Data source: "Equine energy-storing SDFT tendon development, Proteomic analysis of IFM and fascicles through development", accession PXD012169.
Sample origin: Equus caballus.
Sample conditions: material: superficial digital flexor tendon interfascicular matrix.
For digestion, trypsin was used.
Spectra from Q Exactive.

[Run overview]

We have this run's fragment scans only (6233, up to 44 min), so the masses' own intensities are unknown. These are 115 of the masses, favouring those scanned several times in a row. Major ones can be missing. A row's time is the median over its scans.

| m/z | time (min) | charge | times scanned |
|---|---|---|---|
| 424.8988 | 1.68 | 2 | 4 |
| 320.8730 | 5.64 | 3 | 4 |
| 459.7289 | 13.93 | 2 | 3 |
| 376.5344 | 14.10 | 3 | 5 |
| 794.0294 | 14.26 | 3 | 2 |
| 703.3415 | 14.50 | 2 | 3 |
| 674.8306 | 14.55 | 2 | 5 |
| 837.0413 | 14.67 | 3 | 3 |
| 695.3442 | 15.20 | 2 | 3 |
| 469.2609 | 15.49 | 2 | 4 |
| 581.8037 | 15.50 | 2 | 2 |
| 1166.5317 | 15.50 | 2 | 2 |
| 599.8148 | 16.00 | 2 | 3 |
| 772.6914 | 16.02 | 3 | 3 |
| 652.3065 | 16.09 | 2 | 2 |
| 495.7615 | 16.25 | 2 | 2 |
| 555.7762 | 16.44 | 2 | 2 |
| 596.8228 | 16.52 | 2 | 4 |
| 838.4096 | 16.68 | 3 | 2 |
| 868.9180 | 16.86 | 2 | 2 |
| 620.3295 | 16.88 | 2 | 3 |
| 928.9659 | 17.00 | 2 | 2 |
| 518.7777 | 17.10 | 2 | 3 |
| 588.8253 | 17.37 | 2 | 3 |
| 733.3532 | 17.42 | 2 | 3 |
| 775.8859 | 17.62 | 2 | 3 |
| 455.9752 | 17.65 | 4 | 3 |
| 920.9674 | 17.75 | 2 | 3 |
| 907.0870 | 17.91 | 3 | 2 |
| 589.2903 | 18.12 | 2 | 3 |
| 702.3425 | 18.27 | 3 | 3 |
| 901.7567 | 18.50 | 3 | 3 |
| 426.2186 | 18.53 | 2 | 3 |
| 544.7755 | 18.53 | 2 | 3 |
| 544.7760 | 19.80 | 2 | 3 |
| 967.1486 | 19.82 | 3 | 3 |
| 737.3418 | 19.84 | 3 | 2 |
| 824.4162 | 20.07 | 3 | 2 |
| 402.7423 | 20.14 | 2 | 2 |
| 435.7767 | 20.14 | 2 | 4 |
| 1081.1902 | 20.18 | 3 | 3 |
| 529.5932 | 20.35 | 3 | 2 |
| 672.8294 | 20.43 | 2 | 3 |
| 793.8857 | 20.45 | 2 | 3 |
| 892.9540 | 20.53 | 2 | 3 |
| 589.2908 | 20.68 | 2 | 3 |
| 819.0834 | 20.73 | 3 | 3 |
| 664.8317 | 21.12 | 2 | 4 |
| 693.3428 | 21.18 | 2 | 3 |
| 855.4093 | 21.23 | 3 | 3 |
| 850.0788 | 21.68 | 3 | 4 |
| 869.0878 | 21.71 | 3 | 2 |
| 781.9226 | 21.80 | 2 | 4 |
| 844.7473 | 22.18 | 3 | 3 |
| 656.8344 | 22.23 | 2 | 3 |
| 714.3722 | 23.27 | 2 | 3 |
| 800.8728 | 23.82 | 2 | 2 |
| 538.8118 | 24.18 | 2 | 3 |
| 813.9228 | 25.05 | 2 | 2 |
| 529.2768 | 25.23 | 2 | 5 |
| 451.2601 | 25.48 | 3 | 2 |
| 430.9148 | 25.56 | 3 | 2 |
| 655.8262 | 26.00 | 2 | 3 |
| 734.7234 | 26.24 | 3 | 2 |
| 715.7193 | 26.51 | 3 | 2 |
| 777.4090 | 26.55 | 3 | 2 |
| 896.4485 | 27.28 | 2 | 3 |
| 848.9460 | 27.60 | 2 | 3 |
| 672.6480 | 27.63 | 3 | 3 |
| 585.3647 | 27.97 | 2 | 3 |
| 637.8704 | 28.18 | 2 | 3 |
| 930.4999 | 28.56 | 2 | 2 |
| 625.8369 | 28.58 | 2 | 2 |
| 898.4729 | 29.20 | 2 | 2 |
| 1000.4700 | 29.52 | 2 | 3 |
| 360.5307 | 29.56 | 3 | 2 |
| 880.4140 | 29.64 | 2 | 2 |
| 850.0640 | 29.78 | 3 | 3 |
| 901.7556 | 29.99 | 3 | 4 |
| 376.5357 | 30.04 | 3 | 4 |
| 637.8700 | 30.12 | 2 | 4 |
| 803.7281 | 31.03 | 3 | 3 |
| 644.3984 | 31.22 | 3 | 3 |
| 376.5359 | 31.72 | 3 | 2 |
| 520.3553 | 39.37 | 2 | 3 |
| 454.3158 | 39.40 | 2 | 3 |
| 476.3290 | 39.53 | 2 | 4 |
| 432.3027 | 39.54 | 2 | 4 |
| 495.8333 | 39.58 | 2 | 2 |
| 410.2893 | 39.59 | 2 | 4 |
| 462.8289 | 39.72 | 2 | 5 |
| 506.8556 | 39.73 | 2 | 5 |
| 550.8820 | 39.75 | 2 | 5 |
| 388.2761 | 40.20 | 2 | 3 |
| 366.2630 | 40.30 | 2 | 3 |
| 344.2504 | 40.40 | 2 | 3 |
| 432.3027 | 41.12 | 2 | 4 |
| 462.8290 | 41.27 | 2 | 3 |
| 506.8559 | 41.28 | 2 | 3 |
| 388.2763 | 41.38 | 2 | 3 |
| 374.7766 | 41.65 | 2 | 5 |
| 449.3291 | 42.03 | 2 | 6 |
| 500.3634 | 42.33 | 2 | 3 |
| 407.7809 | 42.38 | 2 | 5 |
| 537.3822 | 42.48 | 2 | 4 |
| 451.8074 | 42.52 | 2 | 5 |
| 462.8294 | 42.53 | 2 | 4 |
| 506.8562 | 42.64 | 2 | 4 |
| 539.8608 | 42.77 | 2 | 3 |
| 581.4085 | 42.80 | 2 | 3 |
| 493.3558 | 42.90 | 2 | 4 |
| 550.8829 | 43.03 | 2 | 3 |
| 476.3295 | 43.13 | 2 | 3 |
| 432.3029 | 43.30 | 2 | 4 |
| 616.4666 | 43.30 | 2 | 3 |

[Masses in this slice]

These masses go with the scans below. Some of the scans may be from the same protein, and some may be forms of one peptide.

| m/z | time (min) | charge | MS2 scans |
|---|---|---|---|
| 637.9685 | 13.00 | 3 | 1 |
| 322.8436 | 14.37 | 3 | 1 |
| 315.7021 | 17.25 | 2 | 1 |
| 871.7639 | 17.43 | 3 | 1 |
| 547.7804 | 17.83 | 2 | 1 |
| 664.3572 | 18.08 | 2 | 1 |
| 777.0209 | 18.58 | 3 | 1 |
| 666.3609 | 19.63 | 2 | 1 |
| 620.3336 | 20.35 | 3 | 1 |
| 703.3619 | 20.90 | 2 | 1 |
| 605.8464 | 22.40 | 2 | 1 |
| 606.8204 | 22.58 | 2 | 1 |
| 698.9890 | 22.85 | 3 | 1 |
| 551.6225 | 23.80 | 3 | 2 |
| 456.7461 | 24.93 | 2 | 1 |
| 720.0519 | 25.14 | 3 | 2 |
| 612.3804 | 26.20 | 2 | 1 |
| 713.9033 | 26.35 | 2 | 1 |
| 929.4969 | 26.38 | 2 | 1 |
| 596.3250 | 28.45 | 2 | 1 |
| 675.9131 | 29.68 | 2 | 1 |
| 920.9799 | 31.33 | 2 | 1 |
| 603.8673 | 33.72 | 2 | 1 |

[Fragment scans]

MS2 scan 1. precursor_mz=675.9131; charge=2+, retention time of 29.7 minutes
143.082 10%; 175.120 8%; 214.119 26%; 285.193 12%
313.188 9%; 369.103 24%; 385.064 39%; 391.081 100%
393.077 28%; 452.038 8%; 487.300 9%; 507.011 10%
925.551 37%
Fragment assignments: b2 (143.082); y1 (175.120); b3 (214.119); a4 (285.193); b4 (313.188); y4 (487.300); y8 (925.551)
Possible identities:
* AAAVLPILDLAQR 99%
Source protein: NADH dehydrogenase [ubiquinone] flavoprotein 2, mitochondrial (NDUFV2, A0A9L0RXB1)

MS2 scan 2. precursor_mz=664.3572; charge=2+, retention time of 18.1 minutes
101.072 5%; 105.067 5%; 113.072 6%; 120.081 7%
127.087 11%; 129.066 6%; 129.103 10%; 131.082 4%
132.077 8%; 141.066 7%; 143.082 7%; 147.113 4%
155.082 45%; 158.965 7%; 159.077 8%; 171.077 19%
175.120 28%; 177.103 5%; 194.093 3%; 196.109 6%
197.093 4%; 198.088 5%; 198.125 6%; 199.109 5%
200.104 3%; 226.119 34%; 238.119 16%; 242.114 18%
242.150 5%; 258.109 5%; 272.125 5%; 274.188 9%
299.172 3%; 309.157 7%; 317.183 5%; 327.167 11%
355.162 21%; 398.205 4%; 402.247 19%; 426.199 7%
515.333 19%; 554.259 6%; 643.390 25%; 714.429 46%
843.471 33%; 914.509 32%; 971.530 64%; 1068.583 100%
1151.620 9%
Fragment assignments: immonium Q (101.072); int. PG-28 (127.087); int. GA (129.066); a2 (131.082); b2-18 (141.066); int. PG (155.082); b2 (159.077); y1 (175.120); int. TP (199.109); int. AQ (200.104); int. PGA (226.119); b3-18 (242.114); int. QI (242.150); int. GAE (258.109); int. AEA (272.125); y2 (274.188); int. TPGA (327.167); int. PGAE (355.162); y3 (402.247); int. PGAEA (426.199); y4 (515.333); int. PGAEAQ (554.259); y5 (643.390); y6 (714.429); y7 (843.471); y8 (914.509); y9 (971.530); y10 (1068.583); y11-18 (1151.620)
Possible identities:
* ASTPGAEAQIQVR 99%
Source protein: Anion exchange protein (SLC4A1, Q2Z1P9)

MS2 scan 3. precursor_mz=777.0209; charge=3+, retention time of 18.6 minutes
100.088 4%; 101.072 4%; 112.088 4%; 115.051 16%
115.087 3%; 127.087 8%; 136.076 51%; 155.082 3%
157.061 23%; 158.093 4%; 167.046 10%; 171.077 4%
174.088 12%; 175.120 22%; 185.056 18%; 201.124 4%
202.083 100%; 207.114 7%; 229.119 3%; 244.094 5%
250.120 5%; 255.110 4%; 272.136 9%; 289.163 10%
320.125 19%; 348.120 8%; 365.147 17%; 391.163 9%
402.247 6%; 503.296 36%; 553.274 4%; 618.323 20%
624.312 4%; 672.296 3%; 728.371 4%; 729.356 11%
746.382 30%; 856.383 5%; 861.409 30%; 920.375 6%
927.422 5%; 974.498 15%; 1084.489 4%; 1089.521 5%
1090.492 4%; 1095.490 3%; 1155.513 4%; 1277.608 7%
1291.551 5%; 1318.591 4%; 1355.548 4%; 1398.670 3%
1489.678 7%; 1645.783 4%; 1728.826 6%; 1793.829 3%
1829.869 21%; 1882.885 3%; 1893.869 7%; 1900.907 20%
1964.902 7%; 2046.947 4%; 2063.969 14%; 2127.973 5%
Fragment assignments: immonium Q (101.072); immonium R-17 (112.088); immonium Y (136.076); y1-17 (158.093); a2 (174.088); y1 (175.120); b2-17 (185.056); int. DI-28 (201.124); b2 (202.083); int. DI (229.119); int. DQ (244.094); y2-17 (272.136); y2 (289.163); b3-17 (348.120); b3 (365.147); y3 (402.247); y4 (503.296); y5 (618.323); y6-18 (728.371); y6-17 (729.356); y6 (746.382); y7 (861.409); y8 (974.498); y9 (1089.521); y11 (1277.608); b12 (1355.548); y13 (1489.678); y14 (1645.783); y15-64 (1728.826); y16-64 (1829.869); y16 (1893.869); y17-64 (1900.907); y17 (1964.902); y18-64 (2063.969); y18 (2127.973)
Possible identities:
* SNYATM(+15.99)RPDSTDIDQDTINR 99%
Source protein: Collagen alpha-2(VI) chain (COL6A2, A0A9L0T114)

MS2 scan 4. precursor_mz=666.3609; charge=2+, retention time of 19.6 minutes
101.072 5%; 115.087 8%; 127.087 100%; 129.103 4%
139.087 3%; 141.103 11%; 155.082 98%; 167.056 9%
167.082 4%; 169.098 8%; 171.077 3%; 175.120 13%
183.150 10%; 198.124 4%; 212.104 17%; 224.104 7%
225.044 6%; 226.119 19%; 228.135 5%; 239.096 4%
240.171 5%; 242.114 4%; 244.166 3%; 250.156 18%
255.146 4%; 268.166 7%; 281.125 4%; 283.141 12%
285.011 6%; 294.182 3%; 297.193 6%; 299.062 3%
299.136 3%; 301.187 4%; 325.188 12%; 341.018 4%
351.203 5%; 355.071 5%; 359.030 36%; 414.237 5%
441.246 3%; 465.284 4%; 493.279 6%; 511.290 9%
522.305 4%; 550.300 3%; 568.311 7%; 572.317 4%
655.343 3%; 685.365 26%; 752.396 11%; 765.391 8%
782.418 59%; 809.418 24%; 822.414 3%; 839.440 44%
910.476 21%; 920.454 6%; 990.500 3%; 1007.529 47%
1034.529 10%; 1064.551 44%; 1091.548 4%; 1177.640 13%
Fragment assignments: a2 (127.087); int. PA-28 (141.103); b2 (155.082); int. PA (169.098); int. P(+15.99)G (171.077); y1 (175.120); int. GPA (226.119); a3 (240.171); b3-18 (250.156); b3 (268.166); int. GPAG (283.141); a4 (297.193); b4 (325.188); y4-17 (441.246); a6 (465.284); b6 (493.279); a7 (522.305); b7 (550.300); y6 (572.317); y7 (685.365); y8-17 (765.391); y8 (782.418); y9-17 (822.414); y9 (839.440); y10 (910.476); y11-17 (990.500); y11 (1007.529); y12 (1064.551); y13 (1177.640)
Possible identities:
* GPLGPAGPP(+15.99)GGP(+15.99)GLR 75%
* something else 25%
Source protein: Collagen alpha-1(XIV) chain (COL14A1, A0A9L0RD15), if the peptide is right

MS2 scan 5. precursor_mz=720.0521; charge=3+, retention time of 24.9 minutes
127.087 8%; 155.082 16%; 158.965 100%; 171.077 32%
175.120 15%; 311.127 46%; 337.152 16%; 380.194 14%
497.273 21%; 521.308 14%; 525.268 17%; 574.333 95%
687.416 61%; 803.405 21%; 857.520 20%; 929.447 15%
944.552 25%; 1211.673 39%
Fragment assignments: int. GP-28 (127.087); int. GP (155.082); int. P(+15.99)G (171.077); y1 (175.120); int. PQGP (380.194); y11^2+ (521.308); int. P(+15.99)GPSGL (525.268); y6 (574.333); y7 (687.416); y9 (857.520); b11-18 (929.447); y10 (944.552); y13 (1211.673)
Possible identities:
* GSP(+15.99)GPQGPPGVP(+15.99)GPSGLIGITGAR 15%
* GSPGPQGPP(+15.99)GVP(+15.99)GPSGLIGITGAR 15%
* something else 70%
Source protein: Collagen type III alpha 1 chain (COL3A1, A0A9L0T3T3), if the peptide is right

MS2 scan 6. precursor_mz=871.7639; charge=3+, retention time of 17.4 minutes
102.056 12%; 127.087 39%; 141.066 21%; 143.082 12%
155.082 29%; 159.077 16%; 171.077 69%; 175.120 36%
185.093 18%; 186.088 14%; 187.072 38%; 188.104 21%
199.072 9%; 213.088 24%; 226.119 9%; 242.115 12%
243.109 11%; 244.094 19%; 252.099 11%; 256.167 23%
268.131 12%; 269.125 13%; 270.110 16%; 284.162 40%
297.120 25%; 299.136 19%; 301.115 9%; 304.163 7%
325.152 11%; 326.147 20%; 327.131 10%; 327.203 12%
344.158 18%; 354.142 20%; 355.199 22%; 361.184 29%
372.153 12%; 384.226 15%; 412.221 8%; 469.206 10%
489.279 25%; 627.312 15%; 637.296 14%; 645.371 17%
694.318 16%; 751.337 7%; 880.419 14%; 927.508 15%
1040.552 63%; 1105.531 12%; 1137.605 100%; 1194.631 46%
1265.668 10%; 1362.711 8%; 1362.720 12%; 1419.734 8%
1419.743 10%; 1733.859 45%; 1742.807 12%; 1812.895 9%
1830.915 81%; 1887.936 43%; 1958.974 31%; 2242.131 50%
Fragment assignments: immonium E (102.056); int. GP-28 (127.087); int. P(+15.99)G-28 (143.082); int. GP (155.082); a2 (159.077); int. P(+15.99)G (171.077); y1 (175.120); int. AP(+15.99) (185.093); int. QG (186.088); b2 (187.072); int. PQ (226.119); int. GAP(+15.99) (242.115); b3 (244.094); int. GPP(+15.99) (268.131); int. P(+15.99)GI (284.162); int. GGAP(+15.99) (299.136); b4 (301.115); y2 (304.163); int. GPP(+15.99)G (325.152); y3-17 (344.158); b5-18 (354.142); int. AP(+15.99)GI (355.199); y3 (361.184); b5 (372.153); int. P(+15.99)GIAG (412.221); int. PP(+15.99)GGSG (469.206); y4 (489.279); b8-18 (637.296); y6 (645.371); b11 (880.419); y9 (927.508); y10 (1040.552); y11 (1137.605); y12 (1194.631); y13 (1265.668); y14 (1362.711); y15 (1419.734); y19 (1733.859); y20-18 (1812.895); y20 (1830.915); y21 (1887.936); y22 (1958.974); y25 (2242.131)
Possible identities:
* GEGGAP(+15.99)GIAGPP(+15.99)GGSGPAGPP(+15.99)GPQGVKGER 65%
* something else 35%
Source protein: Collagen type III alpha 1 chain (COL3A1, A0A9L0T3T3), if the peptide is right

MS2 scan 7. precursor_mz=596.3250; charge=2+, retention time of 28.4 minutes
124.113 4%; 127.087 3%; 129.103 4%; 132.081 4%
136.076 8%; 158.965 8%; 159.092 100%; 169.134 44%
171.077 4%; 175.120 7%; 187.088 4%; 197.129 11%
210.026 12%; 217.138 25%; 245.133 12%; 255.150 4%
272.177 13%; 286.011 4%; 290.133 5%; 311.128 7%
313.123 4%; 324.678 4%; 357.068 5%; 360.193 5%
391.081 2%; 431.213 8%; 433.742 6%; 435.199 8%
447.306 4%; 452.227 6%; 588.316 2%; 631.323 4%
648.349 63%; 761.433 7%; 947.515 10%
Fragment assignments: immonium Y (136.076); immonium W (159.092); int. PV-28 (169.134); y1 (175.120); int. PV (197.129); a2 (217.138); b2 (245.133); y6^2+ (324.678); int. PVY (360.193); b3 (431.213); y4-17 (435.199); y4 (452.227); y6-17 (631.323); y6 (648.349); y7 (761.433); y8 (947.515)
Possible identities:
* LMWIPVYGGR 99%
Source protein: Collagen alpha-1(XIV) chain (COL14A1, A0A9L0RD15)

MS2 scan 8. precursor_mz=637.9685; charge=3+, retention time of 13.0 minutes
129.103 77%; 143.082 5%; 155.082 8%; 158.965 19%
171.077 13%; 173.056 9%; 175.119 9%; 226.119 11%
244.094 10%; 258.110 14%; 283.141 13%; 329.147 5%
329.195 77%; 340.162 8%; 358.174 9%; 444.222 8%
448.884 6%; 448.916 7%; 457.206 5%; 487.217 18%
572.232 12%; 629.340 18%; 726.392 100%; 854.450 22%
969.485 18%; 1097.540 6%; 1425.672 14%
Fragment assignments: int. PG (155.082); b4-17^2+ (171.077); b2 (173.056); y1 (175.119); int. GAP (226.119); int. GAD (244.094); int. P(+15.99)GS (258.110); b3-18 (283.141); b7^2+ (329.147); y3 (329.195); b4-18 (340.162); b4 (358.174); y4 (444.222); int. P(+15.99)GSAGA (457.206); b5 (487.217); y6 (629.340); y7 (726.392); y9 (854.450); y10 (969.485); y12 (1097.540); y16 (1425.672)
Possible identities:
* GDKGEP(+15.99)GSAGADGAPGKDGPR 70%
* something else 30%
Source protein: Collagen type III alpha 1 chain (COL3A1, A0A9L0T3T3), if the peptide is right

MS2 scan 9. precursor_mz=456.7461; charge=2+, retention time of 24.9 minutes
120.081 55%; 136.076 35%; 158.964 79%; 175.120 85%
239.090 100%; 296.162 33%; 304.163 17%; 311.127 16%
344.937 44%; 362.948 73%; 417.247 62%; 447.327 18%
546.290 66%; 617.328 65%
Fragment assignments: y1 (175.120); b3 (296.162); y2 (304.163); y3 (417.247); y4 (546.290); y5 (617.328)
Possible identities:
* (-17.03)-QAIAELER 99%
Source protein: Plectin (PLEC, A0A9L0RSR0)

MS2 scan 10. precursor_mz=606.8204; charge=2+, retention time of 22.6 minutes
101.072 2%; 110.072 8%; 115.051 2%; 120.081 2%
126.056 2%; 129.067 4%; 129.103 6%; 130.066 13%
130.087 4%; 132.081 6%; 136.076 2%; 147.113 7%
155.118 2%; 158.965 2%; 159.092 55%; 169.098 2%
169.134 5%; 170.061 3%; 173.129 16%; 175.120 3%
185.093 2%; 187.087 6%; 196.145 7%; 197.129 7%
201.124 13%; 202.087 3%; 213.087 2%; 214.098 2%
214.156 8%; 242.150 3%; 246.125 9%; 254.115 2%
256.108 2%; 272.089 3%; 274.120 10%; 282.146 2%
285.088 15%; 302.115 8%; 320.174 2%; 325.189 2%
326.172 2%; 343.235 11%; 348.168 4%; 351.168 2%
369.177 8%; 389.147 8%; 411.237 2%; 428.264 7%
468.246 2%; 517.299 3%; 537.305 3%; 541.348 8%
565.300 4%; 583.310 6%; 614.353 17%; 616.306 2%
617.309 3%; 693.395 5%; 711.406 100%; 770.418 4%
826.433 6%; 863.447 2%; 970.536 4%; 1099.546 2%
Fragment assignments: y1-18 (129.103); y1-17 (130.087); y1 (147.113); immonium W (159.092); int. PV-28 (169.134); a2 (173.129); int. PS (185.093); int. PV (197.129); b2 (201.124); int. DP (213.087); int. SW-28 (246.125); int. SW-18 (256.108); int. SW (274.120); int. PPS (282.146); int. WD (302.115); y3 (343.235); int. PPSS (369.177); int. SWD (389.147); int. PSSPV (468.246); y5 (517.299); int. PPSSPV (565.300); y6 (614.353); y7-18 (693.395); y7 (711.406); y8 (826.433); y10 (1099.546)
Possible identities:
* ISWDPPSSPVK 99%
Source protein: Collagen alpha-1(XIV) chain (COL14A1, A0A9L0RD15)

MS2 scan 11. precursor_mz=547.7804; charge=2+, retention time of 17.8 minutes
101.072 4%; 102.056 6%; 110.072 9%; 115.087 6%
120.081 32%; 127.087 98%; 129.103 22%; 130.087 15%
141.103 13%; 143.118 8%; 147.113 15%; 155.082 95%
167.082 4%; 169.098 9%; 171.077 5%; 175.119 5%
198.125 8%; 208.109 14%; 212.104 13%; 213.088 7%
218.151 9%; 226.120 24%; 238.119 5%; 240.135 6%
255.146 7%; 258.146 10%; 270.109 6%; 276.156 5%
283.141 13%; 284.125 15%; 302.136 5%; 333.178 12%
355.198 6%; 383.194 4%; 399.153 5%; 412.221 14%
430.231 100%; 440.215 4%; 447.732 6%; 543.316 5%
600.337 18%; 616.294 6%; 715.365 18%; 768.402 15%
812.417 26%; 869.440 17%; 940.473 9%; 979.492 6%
Fragment assignments: immonium E (102.056); a2 (127.087); y1-18 (129.103); y1-17 (130.087); int. PA-28 (141.103); y1 (147.113); b2 (155.082); int. PA (169.098); a3 (198.125); b3-18 (208.109); int. PN(+0.98) (213.088); b3 (226.120); a4 (255.146); y2-18 (258.146); int. GPN(+0.98) (270.109); y2 (276.156); b4 (283.141); int. PGE (284.125); y3 (333.178); int. PN(+0.98)GL (383.194); y4-18 (412.221); y4 (430.231); y5 (543.316); y6 (600.337); y7 (715.365); y8 (812.417); y9 (869.440); y10 (940.473)
Possible identities:
* GPAGPN(+0.98)GLPGEK 99%
Source protein: Collagen type III alpha 1 chain (COL3A1, A0A9L0T3T3)

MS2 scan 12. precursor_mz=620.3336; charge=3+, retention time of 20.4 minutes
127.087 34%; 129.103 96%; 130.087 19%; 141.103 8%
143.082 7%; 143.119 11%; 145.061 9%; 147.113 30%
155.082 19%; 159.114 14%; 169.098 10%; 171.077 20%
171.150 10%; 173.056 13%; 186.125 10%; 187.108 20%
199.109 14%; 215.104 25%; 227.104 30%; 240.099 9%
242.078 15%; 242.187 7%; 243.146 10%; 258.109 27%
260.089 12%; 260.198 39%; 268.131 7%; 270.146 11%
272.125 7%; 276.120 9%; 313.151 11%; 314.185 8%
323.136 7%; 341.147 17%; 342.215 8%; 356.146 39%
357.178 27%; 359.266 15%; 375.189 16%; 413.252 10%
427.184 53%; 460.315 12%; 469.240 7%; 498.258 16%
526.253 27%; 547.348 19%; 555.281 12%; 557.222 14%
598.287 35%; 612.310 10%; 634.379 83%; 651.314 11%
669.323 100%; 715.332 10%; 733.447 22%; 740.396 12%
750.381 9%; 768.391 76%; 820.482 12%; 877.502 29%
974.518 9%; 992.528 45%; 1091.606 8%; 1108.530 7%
Fragment assignments: y1-18 (129.103); y1-17 (130.087); int. GS (145.061); y1 (147.113); int. SV-28 (159.114); int. SV-18 (169.098); int. DG (173.056); int. GK (186.125); int. SV (187.108); int. PE-28 (199.109); int. VD (215.104); int. PE (227.104); int. DGS-18 (242.078); y2-18 (242.187); b3 (243.146); int. SST-18 (258.109); int. DGS (260.089); y2 (260.198); int. VDG (272.125); int. SST (276.120); int. PEE (356.146); y3 (359.266); int. VSST (375.189); int. PEEA (427.184); y4 (460.315); b5 (469.240); int. PEEAV (526.253); y5 (547.348); b6 (598.287); y6 (634.379); b7-18 (651.314); b7 (669.323); y7 (733.447); a8 (740.396); b8-18 (750.381); b8 (768.391); y8 (820.482); y9 (877.502); y10-18 (974.518); y10 (992.528); y11 (1091.606); b12-18 (1108.530)
Possible identities:
* GGKPEEAVVDGSVSSTVLK 99%
Source protein: Collagen alpha-1(XIV) chain (COL14A1, A0A9L0RD15)

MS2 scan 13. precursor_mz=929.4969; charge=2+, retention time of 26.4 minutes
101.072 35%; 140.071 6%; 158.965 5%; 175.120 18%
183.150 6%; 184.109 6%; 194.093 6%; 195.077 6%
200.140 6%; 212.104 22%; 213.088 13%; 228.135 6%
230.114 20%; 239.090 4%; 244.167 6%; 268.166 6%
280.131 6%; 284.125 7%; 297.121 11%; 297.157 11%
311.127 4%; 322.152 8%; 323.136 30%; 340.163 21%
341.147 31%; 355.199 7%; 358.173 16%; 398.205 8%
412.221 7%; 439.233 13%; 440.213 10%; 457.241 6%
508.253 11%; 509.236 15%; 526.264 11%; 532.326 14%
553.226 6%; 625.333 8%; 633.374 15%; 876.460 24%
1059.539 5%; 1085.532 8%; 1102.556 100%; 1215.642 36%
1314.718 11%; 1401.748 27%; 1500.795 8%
Fragment assignments: a1 (101.072); y1 (175.120); int. QV-28 (200.140); b2-18 (212.104); b2-17 (213.088); int. QV (228.135); b2 (230.114); int. PEG (284.125); b3-18 (340.163); b3-17 (341.147); b3 (358.173); b4-18 (439.233); b4-17 (440.213); b4 (457.241); b5-18 (526.264); y4 (532.326); b6-18 (625.333); y5 (633.374); y8 (876.460); y10-17 (1085.532); y10 (1102.556); y11 (1215.642); y12 (1314.718); y13 (1401.748)
Possible identities:
* QTQVSVLPEGGETPLFR 99%
Source protein: Gelsolin (GSN, Q28372)

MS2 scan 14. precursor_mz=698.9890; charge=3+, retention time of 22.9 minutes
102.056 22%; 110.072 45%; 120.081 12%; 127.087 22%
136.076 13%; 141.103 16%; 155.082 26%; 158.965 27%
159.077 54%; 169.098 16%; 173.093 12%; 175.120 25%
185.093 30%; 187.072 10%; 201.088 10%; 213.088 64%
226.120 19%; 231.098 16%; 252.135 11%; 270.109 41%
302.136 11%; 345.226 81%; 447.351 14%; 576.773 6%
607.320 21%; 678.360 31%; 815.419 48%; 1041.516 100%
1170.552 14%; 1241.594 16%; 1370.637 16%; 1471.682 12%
Fragment assignments: immonium E (102.056); immonium H (110.072); immonium F (120.081); int. GP-28 (127.087); int. AP-28 (141.103); int. GP (155.082); a2 (159.077); int. AP (169.098); int. AT (173.093); y1 (175.120); int. PD-28 (185.093); b2 (187.072); int. EA (201.088); int. PD (213.088); int. GPA (226.120); int. TE (231.098); int. PDG (270.109); int. ATE (302.136); y3 (345.226); y10-18^2+ (576.773); y5 (607.320); y6 (678.360); y7 (815.419); y9 (1041.516); y10 (1170.552); y11 (1241.594); y12 (1370.637); y13 (1471.682)
Possible identities:
* DAPDGPATEAEPEHAFDGLR 99%
Source protein: Plectin (PLEC, A0A9L0RSR0)

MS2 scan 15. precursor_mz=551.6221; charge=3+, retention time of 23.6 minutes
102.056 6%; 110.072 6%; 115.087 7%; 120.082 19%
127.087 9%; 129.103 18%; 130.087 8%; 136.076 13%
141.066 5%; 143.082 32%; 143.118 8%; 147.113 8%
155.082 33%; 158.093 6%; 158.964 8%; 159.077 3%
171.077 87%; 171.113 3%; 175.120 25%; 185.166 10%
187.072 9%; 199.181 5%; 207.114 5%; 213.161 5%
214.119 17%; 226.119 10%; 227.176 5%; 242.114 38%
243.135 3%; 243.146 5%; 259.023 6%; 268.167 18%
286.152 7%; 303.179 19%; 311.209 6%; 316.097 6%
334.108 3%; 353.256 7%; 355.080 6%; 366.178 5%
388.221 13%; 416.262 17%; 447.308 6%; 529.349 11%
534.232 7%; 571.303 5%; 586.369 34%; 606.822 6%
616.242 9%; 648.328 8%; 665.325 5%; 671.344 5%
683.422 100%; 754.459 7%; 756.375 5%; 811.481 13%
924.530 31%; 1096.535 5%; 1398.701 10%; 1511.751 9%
Fragment assignments: immonium E (102.056); y1-17 (158.093); a2 (159.077); y1 (175.120); b2 (187.072); int. GPA (226.119); int. P(+15.99)GA (242.114); int. PGL (268.167); y3-17 (286.152); y3 (303.179); b3-18 (316.097); b3 (334.108); y4 (416.262); y5 (529.349); y6 (586.369); b7 (616.242); b8-64 (665.325); y7 (683.422); y8 (754.459); y9 (811.481); y10 (924.530)
Possible identities:
* GEM(+15.99)GPAGIP(+15.99)GAPGLIGAR 80%
* GEMGP(+15.99)AGIP(+15.99)GAPGLIGAR 5%
Source protein: Collagen type III alpha 1 chain (COL3A1, A0A9L0T3T3)

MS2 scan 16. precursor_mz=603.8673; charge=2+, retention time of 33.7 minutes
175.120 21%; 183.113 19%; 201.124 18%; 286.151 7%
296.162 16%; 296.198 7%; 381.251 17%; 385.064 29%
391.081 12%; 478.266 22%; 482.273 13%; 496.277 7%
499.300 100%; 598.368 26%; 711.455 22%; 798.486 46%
Fragment assignments: y1 (175.120); int. LS-18 (183.113); int. LS (201.124); y2-17 (286.151); b3 (296.162); int. VPV (296.198); b5-18 (478.266); y4-17 (482.273); b5 (496.277); y4 (499.300); y5 (598.368); y6 (711.455); y7 (798.486)
Possible identities:
* (-17.03)-QALLSLVPVQR 99%
Source protein: Anion exchange protein (SLC4A1, Q2Z1P9)

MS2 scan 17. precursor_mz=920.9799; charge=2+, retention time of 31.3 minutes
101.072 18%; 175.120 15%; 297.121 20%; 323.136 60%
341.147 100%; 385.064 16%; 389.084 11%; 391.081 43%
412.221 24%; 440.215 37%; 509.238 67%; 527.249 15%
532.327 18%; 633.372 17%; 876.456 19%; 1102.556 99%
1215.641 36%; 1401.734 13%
Against scan 13, the neutral mass is about 17.03 Da lighter. The peaks in common include that scan's y1, y4, y5, y8, y10, y11 and y13. Shifted by that mass: scan 13's b3 to 341.147, b4 to 440.215.
Fragment assignments: immonium Q (101.072); y1 (175.120); b3-18 (323.136); b3 (341.147); a4 (412.221); b4 (440.215); b5-18 (509.238); b5 (527.249); y4 (532.327); y5 (633.372); y8 (876.456); y10 (1102.556); y11 (1215.641); y13 (1401.734)
Possible identities:
* (-17.03)-QTQVSVLPEGGETPLFR 99%
Source protein: Gelsolin (GSN, Q28372)

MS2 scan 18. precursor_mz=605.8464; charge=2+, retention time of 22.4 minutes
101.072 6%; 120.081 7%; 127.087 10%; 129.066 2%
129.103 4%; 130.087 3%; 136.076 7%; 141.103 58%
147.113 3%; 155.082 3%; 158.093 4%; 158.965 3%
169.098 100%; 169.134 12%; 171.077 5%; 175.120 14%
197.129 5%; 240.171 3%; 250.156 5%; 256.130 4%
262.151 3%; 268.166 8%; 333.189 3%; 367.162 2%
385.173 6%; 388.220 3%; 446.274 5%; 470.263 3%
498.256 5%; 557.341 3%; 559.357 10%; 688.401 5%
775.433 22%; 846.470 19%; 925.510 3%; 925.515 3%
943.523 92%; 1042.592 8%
Fragment assignments: a2 (141.103); y1-17 (158.093); b2 (169.098); int. PV-28 (169.134); y1 (175.120); int. PV (197.129); a3 (240.171); b3-18 (250.156); int. PAS (256.130); y2 (262.151); b3 (268.166); y3 (333.189); int. PASE (385.173); y7^2+ (388.220); y4 (446.274); int. PASEL (498.256); y5 (559.357); y6 (688.401); y7 (775.433); y8 (846.470); y9-18 (925.510); y9 (943.523); y10 (1042.592)
Possible identities:
* APVPASELLASR 99%
Source protein: Plectin (PLEC, A0A9L0RSR0)

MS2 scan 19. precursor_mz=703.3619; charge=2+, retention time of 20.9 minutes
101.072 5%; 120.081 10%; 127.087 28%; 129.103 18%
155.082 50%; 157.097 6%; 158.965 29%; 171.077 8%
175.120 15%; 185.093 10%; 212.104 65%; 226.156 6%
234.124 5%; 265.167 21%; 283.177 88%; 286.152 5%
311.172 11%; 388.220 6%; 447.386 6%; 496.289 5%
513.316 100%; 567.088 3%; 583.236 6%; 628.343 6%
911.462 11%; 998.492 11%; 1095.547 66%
Fragment assignments: immonium Q (101.072); a2 (127.087); int. GV-28 (129.103); b2 (155.082); int. GV (157.097); y1 (175.120); int. PS (185.093); b3 (212.104); a4 (283.177); y2-17 (286.152); b4 (311.172); y4-17 (496.289); y4 (513.316); int. PSGPED (583.236); y5 (628.343); y8 (911.462); y9 (998.492); y10 (1095.547)
Possible identities:
* GPGVPSGPEDPLQR 99%
Source protein: Anion exchange protein (SLC4A1, Q2Z1P9)

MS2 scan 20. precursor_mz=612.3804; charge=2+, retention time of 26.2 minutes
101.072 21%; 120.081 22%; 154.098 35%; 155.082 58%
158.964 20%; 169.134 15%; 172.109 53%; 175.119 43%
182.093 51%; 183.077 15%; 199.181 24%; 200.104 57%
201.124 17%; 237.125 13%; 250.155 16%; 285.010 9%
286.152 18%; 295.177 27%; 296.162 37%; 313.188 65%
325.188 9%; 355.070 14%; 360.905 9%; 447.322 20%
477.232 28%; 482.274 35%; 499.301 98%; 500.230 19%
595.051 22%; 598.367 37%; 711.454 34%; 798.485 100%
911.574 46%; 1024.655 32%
Compared with scan 16, the neutral mass is about 17.03 Da heavier. The peaks in common include scan 16's y1, y4, y5, y6 and y7. Moved by the same mass: scan 16's b3 to 313.188.
Fragment assignments: a1 (101.072); a2 (172.109); y1 (175.119); b2-18 (182.093); b2-17 (183.077); b2 (200.104); int. LS (201.124); y2-17 (286.152); b3-18 (295.177); b3-17 (296.162); b3 (313.188); int. PVQ (325.188); y4-17 (482.274); y4 (499.301); y5 (598.367); y6 (711.454); y7 (798.485); y8 (911.574); y9 (1024.655)
Possible identities:
* QALLSLVPVQR 99%
Source protein: Anion exchange protein (SLC4A1, Q2Z1P9)

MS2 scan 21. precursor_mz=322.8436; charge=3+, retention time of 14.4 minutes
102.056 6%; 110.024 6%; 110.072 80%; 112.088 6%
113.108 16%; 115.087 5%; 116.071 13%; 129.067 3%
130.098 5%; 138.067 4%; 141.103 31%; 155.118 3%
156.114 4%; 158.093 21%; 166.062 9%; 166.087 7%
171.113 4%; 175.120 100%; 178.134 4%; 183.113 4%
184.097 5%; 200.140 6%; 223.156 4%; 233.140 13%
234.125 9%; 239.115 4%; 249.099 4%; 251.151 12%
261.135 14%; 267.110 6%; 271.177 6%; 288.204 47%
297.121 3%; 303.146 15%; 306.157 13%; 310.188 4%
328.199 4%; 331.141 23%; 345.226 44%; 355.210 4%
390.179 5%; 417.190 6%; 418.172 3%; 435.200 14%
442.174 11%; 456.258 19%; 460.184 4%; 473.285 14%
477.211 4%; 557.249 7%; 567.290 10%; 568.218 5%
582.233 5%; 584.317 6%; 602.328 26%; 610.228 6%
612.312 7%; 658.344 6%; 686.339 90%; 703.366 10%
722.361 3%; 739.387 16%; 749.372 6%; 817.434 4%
Fragment assignments: immonium E (102.056); immonium H (110.072); immonium R-17 (112.088); y1-17 (158.093); int. GL (171.113); y1 (175.120); a2 (200.140); int. LH-28 (223.156); int. HE-28 (239.115); int. HE-18 (249.099); int. LH (251.151); int. HE (267.110); y2-17 (271.177); y2 (288.204); y3-17 (328.199); y3 (345.226); y4-17 (456.258); y4 (473.285); b4-17 (477.211); y5-18 (584.317); y5 (602.328); y6-17 (722.361); y6 (739.387)
Possible identities:
* NLHEQGLR 99%
Source protein: Collagen alpha-2(VI) chain (COL6A2, A0A9L0T114)

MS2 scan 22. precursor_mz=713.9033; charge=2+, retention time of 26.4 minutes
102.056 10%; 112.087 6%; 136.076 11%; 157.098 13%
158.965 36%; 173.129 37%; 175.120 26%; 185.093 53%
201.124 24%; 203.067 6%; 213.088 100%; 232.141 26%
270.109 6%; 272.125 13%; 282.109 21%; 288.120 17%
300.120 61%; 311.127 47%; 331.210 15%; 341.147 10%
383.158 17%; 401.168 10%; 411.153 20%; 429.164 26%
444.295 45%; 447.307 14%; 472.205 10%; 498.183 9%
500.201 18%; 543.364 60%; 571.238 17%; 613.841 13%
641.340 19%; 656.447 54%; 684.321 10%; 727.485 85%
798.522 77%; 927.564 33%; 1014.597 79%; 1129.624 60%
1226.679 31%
Fragment assignments: immonium E (102.056); immonium R-17 (112.087); int. VG (157.098); a2 (173.129); y1 (175.120); int. SP (185.093); b2 (201.124); int. DS (203.067); int. PD (213.088); y2 (232.141); int. SEA-18 (270.109); int. EAA (272.125); int. SPD-18 (282.109); int. SEA (288.120); int. SPD (300.120); y3 (331.210); int. PDSE (429.164); y4 (444.295); int. PDSEA (500.201); y5 (543.364); int. PDSEAA (571.238); y12^2+ (613.841); y6 (656.447); y7 (727.485); y8 (798.522); y9 (927.564); y10 (1014.597); y11 (1129.624); y12 (1226.679)
Possible identities:
* ISPDSEAALVLVGR 99%
Source protein: Anion exchange protein (SLC4A1, Q2Z1P9)

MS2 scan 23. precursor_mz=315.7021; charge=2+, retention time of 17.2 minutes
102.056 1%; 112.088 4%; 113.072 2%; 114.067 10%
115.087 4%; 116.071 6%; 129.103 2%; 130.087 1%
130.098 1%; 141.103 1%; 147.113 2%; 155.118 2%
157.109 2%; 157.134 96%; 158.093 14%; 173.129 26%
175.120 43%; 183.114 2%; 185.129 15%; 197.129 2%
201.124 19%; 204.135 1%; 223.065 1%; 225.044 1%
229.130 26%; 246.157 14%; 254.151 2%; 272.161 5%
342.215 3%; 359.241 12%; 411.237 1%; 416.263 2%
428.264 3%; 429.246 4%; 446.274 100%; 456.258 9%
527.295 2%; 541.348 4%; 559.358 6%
Fragment assignments: none
Possible identities: no confident match

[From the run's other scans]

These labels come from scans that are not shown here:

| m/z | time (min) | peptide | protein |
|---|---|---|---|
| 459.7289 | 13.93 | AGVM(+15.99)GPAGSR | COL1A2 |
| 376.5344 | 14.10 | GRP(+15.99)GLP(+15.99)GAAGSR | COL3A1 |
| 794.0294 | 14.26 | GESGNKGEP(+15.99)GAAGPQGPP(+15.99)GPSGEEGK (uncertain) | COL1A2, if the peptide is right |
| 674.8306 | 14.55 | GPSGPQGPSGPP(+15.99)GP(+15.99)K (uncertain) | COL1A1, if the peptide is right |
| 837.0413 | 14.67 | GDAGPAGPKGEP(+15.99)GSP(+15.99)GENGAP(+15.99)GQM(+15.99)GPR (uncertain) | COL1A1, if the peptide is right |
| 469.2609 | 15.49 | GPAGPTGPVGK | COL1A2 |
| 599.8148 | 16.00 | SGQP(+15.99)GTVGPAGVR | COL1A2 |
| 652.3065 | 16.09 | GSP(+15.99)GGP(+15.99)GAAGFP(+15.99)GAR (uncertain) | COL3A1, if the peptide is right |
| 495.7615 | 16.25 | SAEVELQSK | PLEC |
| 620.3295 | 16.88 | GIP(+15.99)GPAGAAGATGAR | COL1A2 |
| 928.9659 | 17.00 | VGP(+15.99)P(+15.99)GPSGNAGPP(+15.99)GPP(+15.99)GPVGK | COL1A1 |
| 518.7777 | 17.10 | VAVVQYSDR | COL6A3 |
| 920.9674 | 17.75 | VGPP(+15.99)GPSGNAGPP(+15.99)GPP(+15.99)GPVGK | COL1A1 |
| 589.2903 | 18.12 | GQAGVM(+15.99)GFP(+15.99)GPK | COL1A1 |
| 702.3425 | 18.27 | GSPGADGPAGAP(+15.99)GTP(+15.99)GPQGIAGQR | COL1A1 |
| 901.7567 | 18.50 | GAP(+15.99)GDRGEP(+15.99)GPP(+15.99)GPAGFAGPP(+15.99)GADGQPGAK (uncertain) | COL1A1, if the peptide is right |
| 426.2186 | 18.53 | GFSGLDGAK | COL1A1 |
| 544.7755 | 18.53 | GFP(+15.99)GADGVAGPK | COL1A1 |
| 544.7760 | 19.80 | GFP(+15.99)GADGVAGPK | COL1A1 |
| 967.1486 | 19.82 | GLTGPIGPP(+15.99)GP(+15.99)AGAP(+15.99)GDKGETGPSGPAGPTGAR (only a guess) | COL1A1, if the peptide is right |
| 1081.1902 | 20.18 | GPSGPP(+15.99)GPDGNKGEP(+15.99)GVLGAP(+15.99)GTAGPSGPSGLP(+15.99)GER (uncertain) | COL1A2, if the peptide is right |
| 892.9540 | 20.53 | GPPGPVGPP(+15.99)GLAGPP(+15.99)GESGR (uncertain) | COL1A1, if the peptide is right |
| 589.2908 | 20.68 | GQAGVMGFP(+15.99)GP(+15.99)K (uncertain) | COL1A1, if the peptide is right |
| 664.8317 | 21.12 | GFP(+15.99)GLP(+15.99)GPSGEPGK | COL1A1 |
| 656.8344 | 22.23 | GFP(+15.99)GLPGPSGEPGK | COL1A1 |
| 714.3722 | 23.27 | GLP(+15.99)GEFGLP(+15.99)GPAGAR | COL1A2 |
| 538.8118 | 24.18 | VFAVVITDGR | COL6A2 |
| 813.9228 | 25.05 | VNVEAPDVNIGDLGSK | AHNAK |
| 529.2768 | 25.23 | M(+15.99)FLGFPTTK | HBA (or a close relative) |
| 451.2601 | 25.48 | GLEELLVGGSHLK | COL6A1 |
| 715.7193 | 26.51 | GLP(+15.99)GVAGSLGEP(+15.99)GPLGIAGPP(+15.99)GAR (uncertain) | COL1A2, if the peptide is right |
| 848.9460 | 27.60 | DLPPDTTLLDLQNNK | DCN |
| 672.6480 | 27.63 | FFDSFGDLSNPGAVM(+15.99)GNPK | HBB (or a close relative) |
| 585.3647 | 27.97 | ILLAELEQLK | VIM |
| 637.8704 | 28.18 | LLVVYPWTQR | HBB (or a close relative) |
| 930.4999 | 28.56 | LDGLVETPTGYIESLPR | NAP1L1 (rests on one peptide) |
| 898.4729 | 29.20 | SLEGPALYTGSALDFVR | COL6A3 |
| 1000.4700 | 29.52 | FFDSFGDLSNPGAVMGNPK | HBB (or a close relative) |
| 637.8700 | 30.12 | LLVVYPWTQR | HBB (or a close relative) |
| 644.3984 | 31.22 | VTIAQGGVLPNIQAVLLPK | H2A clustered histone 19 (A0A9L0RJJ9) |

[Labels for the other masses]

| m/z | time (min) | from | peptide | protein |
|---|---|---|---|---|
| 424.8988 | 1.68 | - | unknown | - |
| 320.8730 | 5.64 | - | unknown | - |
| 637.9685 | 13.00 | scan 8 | GDKGEP(+15.99)GSAGADGAPGKDGPR (uncertain) | COL3A1, if the peptide is right |
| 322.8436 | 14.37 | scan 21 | NLHEQGLR | COL6A2 |
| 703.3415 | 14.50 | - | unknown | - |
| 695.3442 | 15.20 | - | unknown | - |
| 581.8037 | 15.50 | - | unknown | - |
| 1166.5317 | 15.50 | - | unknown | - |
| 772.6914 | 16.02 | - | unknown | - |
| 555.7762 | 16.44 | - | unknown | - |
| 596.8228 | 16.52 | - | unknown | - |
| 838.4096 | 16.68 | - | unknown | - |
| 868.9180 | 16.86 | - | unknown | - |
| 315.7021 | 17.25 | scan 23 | unknown | - |
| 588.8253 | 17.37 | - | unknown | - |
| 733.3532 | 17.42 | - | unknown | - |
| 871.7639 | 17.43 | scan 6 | GEGGAP(+15.99)GIAGPP(+15.99)GGSGPAGPP(+15.99)GPQGVKGER (uncertain) | COL3A1, if the peptide is right |
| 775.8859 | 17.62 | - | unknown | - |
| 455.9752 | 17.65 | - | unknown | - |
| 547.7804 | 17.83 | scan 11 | GPAGPN(+0.98)GLPGEK | COL3A1 |
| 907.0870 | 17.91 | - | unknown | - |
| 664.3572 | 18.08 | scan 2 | ASTPGAEAQIQVR | SLC4A1 |
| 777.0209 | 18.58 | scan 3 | SNYATM(+15.99)RPDSTDIDQDTINR | COL6A2 |
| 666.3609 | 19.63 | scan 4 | GPLGPAGPP(+15.99)GGP(+15.99)GLR (uncertain) | COL14A1, if the peptide is right |
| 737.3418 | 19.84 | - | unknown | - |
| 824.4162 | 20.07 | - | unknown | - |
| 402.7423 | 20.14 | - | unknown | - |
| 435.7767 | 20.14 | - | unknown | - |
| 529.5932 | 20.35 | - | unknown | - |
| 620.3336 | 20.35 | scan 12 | GGKPEEAVVDGSVSSTVLK | COL14A1 |
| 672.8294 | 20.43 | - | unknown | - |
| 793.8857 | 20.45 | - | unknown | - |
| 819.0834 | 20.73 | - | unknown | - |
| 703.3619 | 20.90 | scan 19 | GPGVPSGPEDPLQR | SLC4A1 |
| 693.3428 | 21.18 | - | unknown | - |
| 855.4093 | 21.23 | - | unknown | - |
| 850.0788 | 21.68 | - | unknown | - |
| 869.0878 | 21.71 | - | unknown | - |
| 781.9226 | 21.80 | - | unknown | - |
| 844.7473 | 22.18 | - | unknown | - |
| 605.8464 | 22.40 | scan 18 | APVPASELLASR | PLEC |
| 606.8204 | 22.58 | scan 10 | ISWDPPSSPVK | COL14A1 |
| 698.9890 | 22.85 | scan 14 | DAPDGPATEAEPEHAFDGLR | PLEC |
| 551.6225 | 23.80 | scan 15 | GEM(+15.99)GPAGIP(+15.99)GAPGLIGAR (site uncertain) | COL3A1 |
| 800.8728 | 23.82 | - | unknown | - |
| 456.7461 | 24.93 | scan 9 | (-17.03)-QAIAELER | PLEC |
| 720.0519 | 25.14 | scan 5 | GSP(+15.99)GPQGPPGVP(+15.99)GPSGLIGITGAR (only a guess) | COL3A1, if the peptide is right |
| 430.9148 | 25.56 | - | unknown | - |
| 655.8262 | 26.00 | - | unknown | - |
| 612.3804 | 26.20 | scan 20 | QALLSLVPVQR | SLC4A1 |
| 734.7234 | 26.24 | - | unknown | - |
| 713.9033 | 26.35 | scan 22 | ISPDSEAALVLVGR | SLC4A1 |
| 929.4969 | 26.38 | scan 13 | QTQVSVLPEGGETPLFR | GSN |
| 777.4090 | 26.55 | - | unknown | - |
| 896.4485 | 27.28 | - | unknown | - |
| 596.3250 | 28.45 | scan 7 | LMWIPVYGGR | COL14A1 |
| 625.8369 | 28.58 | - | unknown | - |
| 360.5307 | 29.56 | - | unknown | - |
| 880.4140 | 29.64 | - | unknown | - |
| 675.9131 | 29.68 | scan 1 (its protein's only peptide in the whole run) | AAAVLPILDLAQR | NDUFV2 (rests on one peptide) |
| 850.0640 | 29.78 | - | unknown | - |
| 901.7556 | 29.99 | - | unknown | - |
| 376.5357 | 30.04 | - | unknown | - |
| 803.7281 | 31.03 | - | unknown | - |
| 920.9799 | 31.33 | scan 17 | (-17.03)-QTQVSVLPEGGETPLFR | GSN |
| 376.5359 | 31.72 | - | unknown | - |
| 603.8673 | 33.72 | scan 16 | (-17.03)-QALLSLVPVQR | SLC4A1 |
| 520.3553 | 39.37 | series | probably an ethoxylated polymer, in a series with steps of C2H4O | - |
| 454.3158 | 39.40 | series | probably an ethoxylated polymer, in a series with steps of C2H4O | - |
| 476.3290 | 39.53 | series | probably an ethoxylated polymer, in a series with steps of C2H4O | - |
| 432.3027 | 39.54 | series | probably an ethoxylated polymer, in a series with steps of C2H4O | - |
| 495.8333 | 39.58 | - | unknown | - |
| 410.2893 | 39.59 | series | probably an ethoxylated polymer, in a series with steps of C2H4O | - |
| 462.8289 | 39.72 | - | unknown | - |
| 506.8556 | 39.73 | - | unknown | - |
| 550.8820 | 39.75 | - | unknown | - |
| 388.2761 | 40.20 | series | probably an ethoxylated polymer, in a series with steps of C2H4O | - |
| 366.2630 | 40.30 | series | probably an ethoxylated polymer, in a series with steps of C2H4O | - |
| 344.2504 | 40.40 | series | probably an ethoxylated polymer, in a series with steps of C2H4O | - |
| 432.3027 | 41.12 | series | probably an ethoxylated polymer, in a series with steps of C2H4O | - |
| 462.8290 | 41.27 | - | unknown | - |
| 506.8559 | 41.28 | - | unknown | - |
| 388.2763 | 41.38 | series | probably an ethoxylated polymer, in a series with steps of C2H4O | - |
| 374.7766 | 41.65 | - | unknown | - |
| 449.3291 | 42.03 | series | probably an ethoxylated polymer, in a series with steps of C2H4O | - |
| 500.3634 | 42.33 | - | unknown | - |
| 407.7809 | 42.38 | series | probably an ethoxylated polymer, in a series with steps of C2H4O | - |
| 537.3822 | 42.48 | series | probably an ethoxylated polymer, in a series with steps of C2H4O | - |
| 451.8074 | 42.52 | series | probably an ethoxylated polymer, in a series with steps of C2H4O | - |
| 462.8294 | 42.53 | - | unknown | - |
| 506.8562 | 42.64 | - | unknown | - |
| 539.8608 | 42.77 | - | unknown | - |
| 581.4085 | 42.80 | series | probably an ethoxylated polymer, in a series with steps of C2H4O | - |
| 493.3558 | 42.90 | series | probably an ethoxylated polymer, in a series with steps of C2H4O | - |
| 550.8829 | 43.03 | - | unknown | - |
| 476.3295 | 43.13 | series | probably an ethoxylated polymer, in a series with steps of C2H4O | - |
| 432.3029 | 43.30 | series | probably an ethoxylated polymer, in a series with steps of C2H4O | - |
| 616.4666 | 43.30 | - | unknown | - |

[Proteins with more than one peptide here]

- Scans 2, 16, 19, 20 and 22: 4 peptides of Anion exchange protein (SLC4A1, Q2Z1P9). These scans cover residues 236-249, 347-357, 384-397 and 767-779 of its 934 residues.
- Scans 3 and 21: 2 peptides of Collagen alpha-2(VI) chain (COL6A2, A0A9L0T114). These scans cover residues 190-197 and 209-228 of its 1014 residues.
- Scans 7, 10 and 12: 3 peptides of Collagen alpha-1(XIV) chain (COL14A1, A0A9L0RD15). These scans cover residues 392-410, 656-665 and 847-857 of its 1796 residues. Scan 4 may belong here too.
- Scans 9, 14 and 18: 3 peptides of Plectin (PLEC, A0A9L0RSR0). These scans cover residues 2680-2687, 2861-2880 and 3540-3551 of its 4777 residues.
- Scans 11 and 15: 2 peptides of Collagen type III alpha 1 chain (COL3A1, A0A9L0T3T3). These scans cover residues 393-410 and 489-500 of its 1463 residues. Scans 5, 6 and 8 may belong here too.